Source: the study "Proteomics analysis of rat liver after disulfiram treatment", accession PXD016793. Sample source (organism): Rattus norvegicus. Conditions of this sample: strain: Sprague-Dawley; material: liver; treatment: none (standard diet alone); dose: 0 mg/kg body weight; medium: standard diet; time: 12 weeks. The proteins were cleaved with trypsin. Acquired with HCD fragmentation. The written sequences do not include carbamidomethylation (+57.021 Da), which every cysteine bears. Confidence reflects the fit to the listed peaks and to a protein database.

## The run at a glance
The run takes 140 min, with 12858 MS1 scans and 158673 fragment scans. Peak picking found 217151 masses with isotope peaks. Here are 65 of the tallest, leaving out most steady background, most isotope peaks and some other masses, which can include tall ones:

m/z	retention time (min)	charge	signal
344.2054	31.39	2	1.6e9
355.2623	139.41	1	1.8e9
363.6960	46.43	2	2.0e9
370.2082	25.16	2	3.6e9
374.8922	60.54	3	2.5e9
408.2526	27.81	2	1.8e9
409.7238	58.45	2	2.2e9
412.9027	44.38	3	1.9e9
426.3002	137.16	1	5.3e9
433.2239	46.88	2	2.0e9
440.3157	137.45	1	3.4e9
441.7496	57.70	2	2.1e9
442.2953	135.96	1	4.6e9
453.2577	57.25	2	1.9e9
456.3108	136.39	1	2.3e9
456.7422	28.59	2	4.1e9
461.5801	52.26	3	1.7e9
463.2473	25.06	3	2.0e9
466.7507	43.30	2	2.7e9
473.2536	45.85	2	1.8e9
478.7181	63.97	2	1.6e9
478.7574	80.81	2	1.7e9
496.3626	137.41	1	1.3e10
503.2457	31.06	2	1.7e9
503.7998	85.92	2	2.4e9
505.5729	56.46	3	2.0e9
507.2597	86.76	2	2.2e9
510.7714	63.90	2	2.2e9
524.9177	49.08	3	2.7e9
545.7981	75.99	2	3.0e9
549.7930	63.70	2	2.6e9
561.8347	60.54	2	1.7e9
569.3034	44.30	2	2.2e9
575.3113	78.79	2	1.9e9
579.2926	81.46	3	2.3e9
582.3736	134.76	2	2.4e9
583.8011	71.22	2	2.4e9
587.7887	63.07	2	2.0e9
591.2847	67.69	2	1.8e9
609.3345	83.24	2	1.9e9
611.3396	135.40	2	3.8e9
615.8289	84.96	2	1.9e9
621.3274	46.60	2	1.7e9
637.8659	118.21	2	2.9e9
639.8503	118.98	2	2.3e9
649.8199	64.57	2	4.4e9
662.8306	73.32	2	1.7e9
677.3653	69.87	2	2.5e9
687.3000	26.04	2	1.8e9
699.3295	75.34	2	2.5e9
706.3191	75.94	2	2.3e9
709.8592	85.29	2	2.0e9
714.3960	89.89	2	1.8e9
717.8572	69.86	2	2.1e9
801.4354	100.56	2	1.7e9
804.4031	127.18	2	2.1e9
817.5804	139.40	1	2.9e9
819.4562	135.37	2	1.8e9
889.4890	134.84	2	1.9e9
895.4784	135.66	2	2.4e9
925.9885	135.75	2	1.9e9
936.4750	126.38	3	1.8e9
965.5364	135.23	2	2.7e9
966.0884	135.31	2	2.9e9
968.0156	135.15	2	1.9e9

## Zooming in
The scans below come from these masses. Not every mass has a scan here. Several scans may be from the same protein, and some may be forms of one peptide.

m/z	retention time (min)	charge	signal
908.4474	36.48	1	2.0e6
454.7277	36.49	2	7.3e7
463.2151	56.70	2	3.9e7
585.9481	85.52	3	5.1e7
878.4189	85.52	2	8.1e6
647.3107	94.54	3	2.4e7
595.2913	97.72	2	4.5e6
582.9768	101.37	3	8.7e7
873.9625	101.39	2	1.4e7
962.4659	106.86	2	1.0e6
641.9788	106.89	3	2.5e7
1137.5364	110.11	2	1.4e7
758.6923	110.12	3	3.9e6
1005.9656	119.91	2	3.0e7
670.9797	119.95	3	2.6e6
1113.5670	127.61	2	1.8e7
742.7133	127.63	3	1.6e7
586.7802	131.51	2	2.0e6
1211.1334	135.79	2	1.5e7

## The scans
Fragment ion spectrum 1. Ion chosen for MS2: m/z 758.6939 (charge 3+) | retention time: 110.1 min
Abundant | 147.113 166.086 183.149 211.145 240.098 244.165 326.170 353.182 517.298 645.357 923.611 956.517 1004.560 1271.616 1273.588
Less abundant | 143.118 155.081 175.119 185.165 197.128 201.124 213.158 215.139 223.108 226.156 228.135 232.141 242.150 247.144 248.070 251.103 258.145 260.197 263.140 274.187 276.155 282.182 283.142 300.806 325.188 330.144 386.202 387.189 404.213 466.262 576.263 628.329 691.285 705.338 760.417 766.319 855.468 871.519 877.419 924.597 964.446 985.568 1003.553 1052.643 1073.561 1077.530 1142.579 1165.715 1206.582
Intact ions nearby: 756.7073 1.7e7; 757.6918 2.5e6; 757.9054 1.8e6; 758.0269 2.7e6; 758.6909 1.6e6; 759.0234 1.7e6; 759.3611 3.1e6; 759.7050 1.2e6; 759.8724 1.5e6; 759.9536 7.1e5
Peaks accounted for: 147.113 y1+ +K, 276.155 y2+ +E, 404.213 y3+ +Q, 517.298 y4+ +I, 645.357 y5+ +Q, 871.519 y7+ +LL, 985.568 y8+ +N, 251.103 b2+ +YS, 576.263 b5+ +PID, 258.145 y2-H2O+, 386.202 y3-H2O+, 387.189 y3-NH3+, 628.329 y5-NH3+, 330.144 b3-H2O+, 223.108 a2+, 326.170 internal PID
Likeliest peptide: YSPIDYSDGSGM(ox)NLLQIQEK [0.90]

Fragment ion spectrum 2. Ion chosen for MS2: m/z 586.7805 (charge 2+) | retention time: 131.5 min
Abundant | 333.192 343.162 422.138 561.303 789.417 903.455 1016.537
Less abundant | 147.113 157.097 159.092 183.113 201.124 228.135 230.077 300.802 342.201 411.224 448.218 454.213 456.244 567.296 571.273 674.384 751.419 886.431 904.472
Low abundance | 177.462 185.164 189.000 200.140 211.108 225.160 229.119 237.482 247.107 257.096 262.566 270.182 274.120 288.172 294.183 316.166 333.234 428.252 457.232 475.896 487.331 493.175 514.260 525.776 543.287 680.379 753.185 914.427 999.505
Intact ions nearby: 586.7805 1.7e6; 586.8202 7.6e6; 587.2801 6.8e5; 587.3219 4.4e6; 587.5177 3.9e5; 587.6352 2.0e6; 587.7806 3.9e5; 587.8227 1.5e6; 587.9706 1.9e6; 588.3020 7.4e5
Peaks accounted for: 147.113 y1+ +K, 294.183 y2+ +F, 454.213 y3+ +C, 567.296 y4+ +L, 680.379 y5+ +L, 751.419 y6+ +A, 422.138 b3+ +(pyro)-QYM(ox), 493.175 b4+ +A, 257.096 b2-H2O+, 247.107 a2+
Likeliest peptide: (pyro)-QYM(ox)ALLCFK [0.99]
Probable second peptide in the scan: GVINDILDWK (2+), giving 157.097 b2+, 270.182 b3+, 333.192 y2+, 448.218 y3+, 561.303 y4+, 674.384 y5+, 789.417 y6+, 903.455 y7+, 1016.537 y8+

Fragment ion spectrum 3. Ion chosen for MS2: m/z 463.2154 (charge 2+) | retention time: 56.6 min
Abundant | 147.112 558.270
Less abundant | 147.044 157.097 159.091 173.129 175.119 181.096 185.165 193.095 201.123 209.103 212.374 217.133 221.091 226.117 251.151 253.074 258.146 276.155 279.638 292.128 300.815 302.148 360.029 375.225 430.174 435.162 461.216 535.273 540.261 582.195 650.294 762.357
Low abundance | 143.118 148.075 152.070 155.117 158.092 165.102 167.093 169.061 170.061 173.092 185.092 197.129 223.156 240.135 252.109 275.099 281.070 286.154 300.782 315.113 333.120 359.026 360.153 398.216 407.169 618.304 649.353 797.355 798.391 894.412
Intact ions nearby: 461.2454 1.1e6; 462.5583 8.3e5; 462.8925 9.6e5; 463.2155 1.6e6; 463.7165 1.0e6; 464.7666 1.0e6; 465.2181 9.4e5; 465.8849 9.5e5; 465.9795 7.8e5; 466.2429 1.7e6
Peaks accounted for: 147.112 y1+ +K, 461.216 y4+ +PGC, 558.270 y5+ +P, 279.638 y5++, 762.357 y7+ +GF, 221.091 b2+ +YG, 193.095 a2+, 302.148 internal GFP, 315.113 internal PGC
Likeliest peptide: YGFPPGCK [0.98]

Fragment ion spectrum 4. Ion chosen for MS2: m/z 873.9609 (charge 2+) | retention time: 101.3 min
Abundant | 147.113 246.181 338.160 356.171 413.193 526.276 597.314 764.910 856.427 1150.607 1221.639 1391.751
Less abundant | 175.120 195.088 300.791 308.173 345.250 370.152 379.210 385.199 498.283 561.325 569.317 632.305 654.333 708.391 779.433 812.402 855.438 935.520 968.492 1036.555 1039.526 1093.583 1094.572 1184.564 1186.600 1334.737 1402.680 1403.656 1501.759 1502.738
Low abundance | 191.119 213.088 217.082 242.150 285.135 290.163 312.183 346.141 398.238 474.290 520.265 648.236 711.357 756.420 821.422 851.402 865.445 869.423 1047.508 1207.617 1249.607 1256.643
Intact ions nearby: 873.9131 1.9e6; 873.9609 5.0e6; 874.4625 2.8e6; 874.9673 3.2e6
Peaks accounted for: 147.113 y1+ +K, 246.181 y2+ +V, 345.250 y3+ +V, 474.290 y4+ +E, 561.325 y5+ +S, 708.391 y6+ +F, 779.433 y7+ +A, 935.520 y9+ +GV, 1036.555 y10+ +T, 1093.583 y11+ +G, 1150.607 y12+ +G, 1221.639 y13+ +A, 1334.737 y14+ +L, 1391.751 y15+ +G, 764.910 y16++ +H, 356.171 b3+ +AFH, 413.193 b4+ +G, 526.276 b5+ +L, 597.314 b6+ +A, 654.333 b7+ +G, 711.357 b8+ +G, 812.402 b9+ +T, 869.423 b10+ +G, 968.492 b11+ +V, 1039.526 b12+ +A, 520.265 b12++, 1186.600 b13+ +F, 1402.680 b15+ +SE, 1501.759 b16+ +V, 338.160 b3-H2O+, 191.119 a2+, 385.199 a4+, 498.283 a5+, 569.317 a6+, 865.445 precursor-NH3++, 195.088 internal HG, 217.082 internal SE, 242.150 internal GLA, 285.135 internal FH, 308.173 internal HGL, 379.210 internal HGLA
Likeliest peptide: AFHGLAGGTGVAFSEVVK [0.99]

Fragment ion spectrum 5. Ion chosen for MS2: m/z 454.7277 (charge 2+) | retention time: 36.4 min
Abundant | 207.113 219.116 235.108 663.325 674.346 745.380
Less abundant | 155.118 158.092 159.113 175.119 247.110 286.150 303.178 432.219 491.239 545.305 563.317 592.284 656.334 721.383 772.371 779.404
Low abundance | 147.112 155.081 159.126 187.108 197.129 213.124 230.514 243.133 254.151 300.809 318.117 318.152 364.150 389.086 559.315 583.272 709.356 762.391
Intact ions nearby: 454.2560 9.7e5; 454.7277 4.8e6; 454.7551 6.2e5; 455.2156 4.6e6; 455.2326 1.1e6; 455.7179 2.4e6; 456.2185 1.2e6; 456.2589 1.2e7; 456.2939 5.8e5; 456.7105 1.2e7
Peaks accounted for: 175.119 y1+ +R, 303.178 y2+ +Q, 432.219 y3+ +E, 545.305 y4+ +L, 674.346 y5+ +E, 745.380 y6+ +A, 235.108 b2+ +YA, 364.150 b3+ +E, 158.092 y1-NH3+, 286.150 y2-NH3+, 656.334 y5-H2O+, 207.113 a2+, 243.133 internal EL
Likeliest peptide: YAELEQR [0.99]
Probable second peptide in the scan: M(ox)VATGVCR (2+), giving 247.110 b2+, 491.239 y4+, 592.284 y5+, 663.325 y6+, 762.391 y7+

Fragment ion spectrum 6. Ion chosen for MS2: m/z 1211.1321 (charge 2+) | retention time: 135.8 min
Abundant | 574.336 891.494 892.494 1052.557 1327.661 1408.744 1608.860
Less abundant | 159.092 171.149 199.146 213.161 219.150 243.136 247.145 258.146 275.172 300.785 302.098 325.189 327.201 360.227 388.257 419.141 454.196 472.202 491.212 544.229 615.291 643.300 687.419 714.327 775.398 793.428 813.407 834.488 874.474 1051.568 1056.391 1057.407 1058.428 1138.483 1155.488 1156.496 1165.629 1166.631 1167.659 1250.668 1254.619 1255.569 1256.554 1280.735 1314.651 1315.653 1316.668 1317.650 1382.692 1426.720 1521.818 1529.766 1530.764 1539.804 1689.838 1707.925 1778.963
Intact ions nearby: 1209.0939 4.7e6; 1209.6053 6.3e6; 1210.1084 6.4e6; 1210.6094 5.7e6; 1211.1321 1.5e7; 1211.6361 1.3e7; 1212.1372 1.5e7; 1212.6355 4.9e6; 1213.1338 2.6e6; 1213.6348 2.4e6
Peaks accounted for: 275.172 y2+ +QK, 388.257 y3+ +L, 574.336 y4+ +W, 687.419 y5+ +L, 834.488 y6+ +F, 1250.668 y10+, 1408.744 y12+ +GT, 1521.818 y13+ +L, 1608.860 y14+ +S, 1707.925 y15+ +V, 1778.963 y16+ +A, 243.136 b2+ +LE, 544.229 b5+ +EGD, 643.300 b6+ +V, 714.327 b7+ +A, 813.407 b8+ +V, 258.146 y2-NH3+, 302.098 internal EGD, 159.092 imm. W
Likeliest peptide: LEEGDVAVSLGTSDTLFLWLQK [0.99]

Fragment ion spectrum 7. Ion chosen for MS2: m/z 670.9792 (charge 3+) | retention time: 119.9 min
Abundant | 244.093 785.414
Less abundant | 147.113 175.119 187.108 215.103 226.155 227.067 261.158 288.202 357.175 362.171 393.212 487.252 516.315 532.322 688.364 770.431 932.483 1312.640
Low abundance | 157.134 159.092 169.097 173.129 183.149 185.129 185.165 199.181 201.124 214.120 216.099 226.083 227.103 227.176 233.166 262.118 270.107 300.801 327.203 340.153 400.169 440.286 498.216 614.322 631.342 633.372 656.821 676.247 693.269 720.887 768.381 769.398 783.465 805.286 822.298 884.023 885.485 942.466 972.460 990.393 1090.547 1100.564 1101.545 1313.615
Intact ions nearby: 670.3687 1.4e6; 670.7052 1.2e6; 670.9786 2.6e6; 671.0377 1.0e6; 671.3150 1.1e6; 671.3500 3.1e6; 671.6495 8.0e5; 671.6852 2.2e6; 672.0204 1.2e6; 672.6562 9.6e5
Peaks accounted for: 175.119 y1+ +R, 288.202 y2+ +I, 516.315 y4+ +VE, 631.342 y5+ +D, 688.364 y6+ +G, 785.414 y7+ +P, 393.212 y7++, 932.483 y8+ +F, 1090.547 y10+ +SA, 262.118 b2+ +FN, 693.269 b6+, 822.298 b7+ +E, 614.322 y5-NH3+, 768.381 y7-NH3+, 676.247 b6-NH3+, 805.286 b7-NH3+, 990.393 b9-H2O+, 270.107 internal PGD, 498.216 internal PGDVE
Likeliest peptide: FNADNMEVSAFPGDVEIR [0.99]

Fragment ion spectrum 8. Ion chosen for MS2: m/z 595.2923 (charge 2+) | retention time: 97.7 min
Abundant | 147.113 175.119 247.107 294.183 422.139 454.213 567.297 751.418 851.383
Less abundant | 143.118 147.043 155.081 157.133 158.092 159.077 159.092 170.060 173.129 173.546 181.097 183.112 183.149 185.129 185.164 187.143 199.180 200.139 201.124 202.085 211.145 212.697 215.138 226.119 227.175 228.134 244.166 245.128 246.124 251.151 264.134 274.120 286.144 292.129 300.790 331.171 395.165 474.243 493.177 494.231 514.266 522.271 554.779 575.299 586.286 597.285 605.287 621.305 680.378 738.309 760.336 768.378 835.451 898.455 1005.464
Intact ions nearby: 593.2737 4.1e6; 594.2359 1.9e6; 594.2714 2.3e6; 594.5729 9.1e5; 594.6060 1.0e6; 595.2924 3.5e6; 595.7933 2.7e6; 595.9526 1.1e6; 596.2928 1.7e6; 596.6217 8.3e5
Relative to scan 2, this peptide measures about 17.02 Da heavier. Shared peaks include scan 2's y1+, y2+, y3+, y4+, y5+ and y6+.
Peaks accounted for: 147.113 y1+ +K, 294.183 y2+ +F, 454.213 y3+ +C, 567.297 y4+ +L, 680.378 y5+ +L, 751.418 y6+ +A, 898.455 y7+ +M(ox), 292.129 b2+ +QY, 274.120 b2-H2O+, 422.139 b3-NH3+, 493.177 b4-NH3+, 264.134 a2+, 586.286 precursor-H2O++
Likeliest peptide: QYM(ox)ALLCFK [0.99]

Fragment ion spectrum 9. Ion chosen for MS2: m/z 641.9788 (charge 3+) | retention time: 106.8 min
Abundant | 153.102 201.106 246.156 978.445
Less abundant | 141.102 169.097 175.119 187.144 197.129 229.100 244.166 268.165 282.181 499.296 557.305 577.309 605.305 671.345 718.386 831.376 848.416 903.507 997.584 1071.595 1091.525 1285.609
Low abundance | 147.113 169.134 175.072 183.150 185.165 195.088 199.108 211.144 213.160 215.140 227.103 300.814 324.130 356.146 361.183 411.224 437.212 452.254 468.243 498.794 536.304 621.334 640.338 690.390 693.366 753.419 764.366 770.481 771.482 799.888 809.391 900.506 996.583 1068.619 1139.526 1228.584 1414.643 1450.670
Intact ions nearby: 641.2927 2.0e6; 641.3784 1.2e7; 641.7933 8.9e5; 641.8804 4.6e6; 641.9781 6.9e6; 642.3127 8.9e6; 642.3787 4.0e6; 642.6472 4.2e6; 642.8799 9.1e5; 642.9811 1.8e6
Peaks accounted for: 175.119 y1+ +R, 246.156 y2+ +A, 361.183 y3+ +D, 557.305 y5+ +PV, 671.345 y6+ +N, 831.376 y7+ +C, 978.445 y8+ +F, 1091.525 y9+ +I, 1228.584 y10+ +H, 1285.609 y11+ +G, 1414.643 y12+ +E, 764.366 y13++ +L, 799.888 y14++ +A, 848.416 y15++ +P, 229.100 b2+ +PM, 201.106 a2+, 141.102 internal PA-CO, 169.097 internal PA, 169.134 internal PV-CO, 195.088 internal GH, 197.129 internal PV, 282.181 internal PAL, 324.130 internal EGH, 411.224 internal PALE, 437.212 internal LEGH, 468.243 internal PALEG, 605.305 internal PALEGH
Likeliest peptide: PMPALEGHIFCNPVDAR [0.99]

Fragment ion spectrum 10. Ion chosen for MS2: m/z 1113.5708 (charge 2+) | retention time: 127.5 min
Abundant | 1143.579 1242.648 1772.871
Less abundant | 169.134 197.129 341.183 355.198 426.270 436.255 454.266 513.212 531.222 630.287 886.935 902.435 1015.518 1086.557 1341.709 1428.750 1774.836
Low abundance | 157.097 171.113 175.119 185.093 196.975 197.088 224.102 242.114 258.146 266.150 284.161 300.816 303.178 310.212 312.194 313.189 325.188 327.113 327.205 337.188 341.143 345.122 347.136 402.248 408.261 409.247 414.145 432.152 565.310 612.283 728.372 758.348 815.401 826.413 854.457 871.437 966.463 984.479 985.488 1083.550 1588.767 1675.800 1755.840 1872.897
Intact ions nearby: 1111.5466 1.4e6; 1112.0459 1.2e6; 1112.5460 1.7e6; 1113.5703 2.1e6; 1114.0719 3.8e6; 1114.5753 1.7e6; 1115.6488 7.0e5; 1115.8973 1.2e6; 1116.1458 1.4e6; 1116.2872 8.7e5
Peaks accounted for: 175.119 y1+ +R, 303.178 y2+ +Q, 402.248 y3+ +V, 565.310 y4+ +Y, 728.372 y5+ +Y, 815.401 y6+ +S, 902.435 y7+ +S, 1015.518 y8+ +I, 1086.557 y9+ +A, 1143.579 y10+ +G, 1242.648 y11+ +V, 1341.709 y12+ +V, 1428.750 y13+ +S, 1588.767 y14+ +C, 1675.800 y15+ +S, 1772.871 y16+ +P, 886.935 y16++, 171.113 b2+ +LG, 258.146 b3+ +S, 355.198 b4+ +P, 454.266 b5+ +V, 984.479 b10+, 1083.550 b11+ +V, 1755.840 y16-NH3+, 337.188 b4-H2O+, 436.255 b5-H2O+, 966.463 b10-H2O+, 327.205 a4+, 426.270 a5+, 157.097 internal VG, 169.134 internal PV-CO, 185.093 internal SP, 197.129 internal PV, 224.102 internal GSP-H2O, 242.114 internal GSP, 266.150 internal SPV-H2O, 284.161 internal SPV, 327.113 internal PSC-H2O, 341.183 internal GSPV, 345.122 internal PSC, 347.136 internal CSV, 432.152 internal PSCS, 531.222 internal PSCSV, 630.287 internal PSCSVV, 985.488 b10+ iso1
Likeliest peptide: LGSPVPSCSVVGAISSYYVQR [0.99]

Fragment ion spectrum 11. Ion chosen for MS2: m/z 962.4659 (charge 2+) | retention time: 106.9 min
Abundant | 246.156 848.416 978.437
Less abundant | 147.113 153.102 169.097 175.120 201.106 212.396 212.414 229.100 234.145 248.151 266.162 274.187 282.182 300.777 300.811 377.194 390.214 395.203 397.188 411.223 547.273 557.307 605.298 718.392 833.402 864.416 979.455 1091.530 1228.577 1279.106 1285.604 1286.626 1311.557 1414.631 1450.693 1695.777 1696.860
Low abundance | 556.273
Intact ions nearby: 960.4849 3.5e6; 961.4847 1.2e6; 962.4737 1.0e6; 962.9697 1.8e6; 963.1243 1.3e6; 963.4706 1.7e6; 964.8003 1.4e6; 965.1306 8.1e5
Same neutral mass as scan 9, at another charge and at about the same time. Shared peaks include scan 9's y2+, y5+, y8+, y9+, y10+, y11+, y12+ and y15++.
Peaks accounted for: 175.120 y1+ +R, 246.156 y2+ +A, 557.307 y5+ +PVD, 978.437 y8+ +FCN, 1091.530 y9+ +I, 1228.577 y10+ +H, 1285.604 y11+ +G, 1414.631 y12+ +E, 848.416 y15++ +PAL, 229.100 b2+ +PM, 397.188 b4+ +PA, 833.402 b8+, 547.273 b10++ +IF, 201.106 a2+, 169.097 internal PA, 282.182 internal PAL, 411.223 internal PALE
Likeliest peptide: PMPALEGHIFCNPVDAR [0.99]

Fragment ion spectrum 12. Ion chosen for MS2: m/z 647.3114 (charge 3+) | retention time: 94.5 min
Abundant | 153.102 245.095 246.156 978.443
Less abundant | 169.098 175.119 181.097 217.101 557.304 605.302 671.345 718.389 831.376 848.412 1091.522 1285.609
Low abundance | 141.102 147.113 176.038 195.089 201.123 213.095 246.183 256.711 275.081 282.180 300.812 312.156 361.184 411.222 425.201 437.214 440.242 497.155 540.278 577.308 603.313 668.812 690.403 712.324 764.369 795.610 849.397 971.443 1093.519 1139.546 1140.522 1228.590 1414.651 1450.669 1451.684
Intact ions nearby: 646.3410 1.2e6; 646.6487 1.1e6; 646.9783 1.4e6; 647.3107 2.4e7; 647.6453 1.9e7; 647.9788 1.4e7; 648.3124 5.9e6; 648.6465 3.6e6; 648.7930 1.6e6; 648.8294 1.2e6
Relative to scan 11, this peptide measures about 16.00 Da heavier. Shared peaks include scan 11's y2+, y5+, y8+, y9+, y10+, y11+, y12+ and y15++. Shifted by that mass: that scan's b2+ to 245.095, b8+ to 849.397.
Peaks accounted for: 175.119 y1+ +R, 246.156 y2+ +A, 361.184 y3+ +D, 181.097 y3++, 557.304 y5+ +PV, 671.345 y6+ +N, 831.376 y7+ +C, 978.443 y8+ +F, 1091.522 y9+ +I, 1228.590 y10+ +H, 1285.609 y11+ +G, 1414.651 y12+ +E, 764.369 y13++ +L, 848.412 y15++ +PA, 245.095 b2+ +PM(ox), 712.324 b7+, 849.397 b8+ +H, 425.201 b8++, 540.278 y5-NH3+, 217.101 a2+, 141.102 internal PA-CO, 169.098 internal PA, 195.089 internal GH, 275.081 internal CN, 282.180 internal PAL, 312.156 internal PVD, 411.222 internal PALE, 437.214 internal LEGH, 605.302 internal PALEGH
Likeliest peptide: PM(ox)PALEGHIFCNPVDAR [0.95]

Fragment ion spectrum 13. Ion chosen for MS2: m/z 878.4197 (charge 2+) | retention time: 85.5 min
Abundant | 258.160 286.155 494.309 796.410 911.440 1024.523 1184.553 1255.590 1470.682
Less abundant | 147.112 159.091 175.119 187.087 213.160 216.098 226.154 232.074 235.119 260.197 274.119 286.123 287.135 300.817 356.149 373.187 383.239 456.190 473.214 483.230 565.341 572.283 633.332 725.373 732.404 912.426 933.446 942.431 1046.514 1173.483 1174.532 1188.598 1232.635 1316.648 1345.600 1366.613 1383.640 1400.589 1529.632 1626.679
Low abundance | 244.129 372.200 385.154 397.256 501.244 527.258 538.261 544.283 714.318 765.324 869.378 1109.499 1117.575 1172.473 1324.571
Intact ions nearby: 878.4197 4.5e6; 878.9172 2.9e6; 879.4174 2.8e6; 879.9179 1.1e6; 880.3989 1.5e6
Peaks accounted for: 147.112 y1+ +K, 260.197 y2+ +L, 397.256 y3+ +H, 494.309 y4+ +P, 565.341 y5+ +A, 725.373 y6+ +C, 796.410 y7+ +A, 911.440 y8+ +D, 1024.523 y9+ +L, 1184.553 y10+ +C, 1255.590 y11+ +A, 1383.640 y12+ +Q, 1470.682 y13+ +S, 286.155 b2+ +VW, 373.187 b3+ +S, 501.244 b4+ +Q, 572.283 b5+ +A, 1366.613 y12-NH3+, 483.230 b4-H2O+, 1173.483 b10-H2O+, 258.160 a2+, 544.283 a5+, 216.098 internal SQ, 232.074 internal AC, 235.119 internal PH, 274.119 internal WS, 287.135 internal SQA, 473.214 internal WSQA, 159.091 imm. W
Likeliest peptide: VWSQACLDACAPHLK [0.99]

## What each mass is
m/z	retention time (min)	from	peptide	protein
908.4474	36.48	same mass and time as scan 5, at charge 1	YAELEQR	Xylb
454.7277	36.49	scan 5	YAELEQR	Xylb
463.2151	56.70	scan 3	YGFPPGCK	Xylb
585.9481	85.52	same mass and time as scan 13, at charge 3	VWSQACLDACAPHLK	Xylb
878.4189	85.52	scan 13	VWSQACLDACAPHLK	Xylb
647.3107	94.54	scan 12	PM(ox)PALEGHIFCNPVDAR	Xylb
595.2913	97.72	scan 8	QYM(ox)ALLCFK	Xylb
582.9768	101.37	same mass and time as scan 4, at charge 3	AFHGLAGGTGVAFSEVVK	Xylb
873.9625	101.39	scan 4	AFHGLAGGTGVAFSEVVK	Xylb
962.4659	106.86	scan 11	PMPALEGHIFCNPVDAR	Xylb
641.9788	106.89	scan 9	PMPALEGHIFCNPVDAR	Xylb
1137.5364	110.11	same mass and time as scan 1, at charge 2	YSPIDYSDGSGM(ox)NLLQIQEK	Xylb
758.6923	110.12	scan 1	YSPIDYSDGSGM(ox)NLLQIQEK	Xylb
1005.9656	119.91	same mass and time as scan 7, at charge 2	FNADNMEVSAFPGDVEIR	Xylb
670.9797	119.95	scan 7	FNADNMEVSAFPGDVEIR	Xylb
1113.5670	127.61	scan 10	LGSPVPSCSVVGAISSYYVQR	Xylb
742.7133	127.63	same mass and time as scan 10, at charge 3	LGSPVPSCSVVGAISSYYVQR	Xylb
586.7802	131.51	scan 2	(pyro)-QYM(ox)ALLCFK	Xylb
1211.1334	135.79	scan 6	LEEGDVAVSLGTSDTLFLWLQK	Xylb

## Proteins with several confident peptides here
- Scans 1, 2, 3, 4, 5, 6, 7, 8, 9, 10, 11, 12 and 13: 10 peptides of Xylulose kinase (Xylb, Q3MIF4). These scans cover residues 208-242, 245-273, 290-337, 392-409, 477-494 and 520-526 of its 536 residues.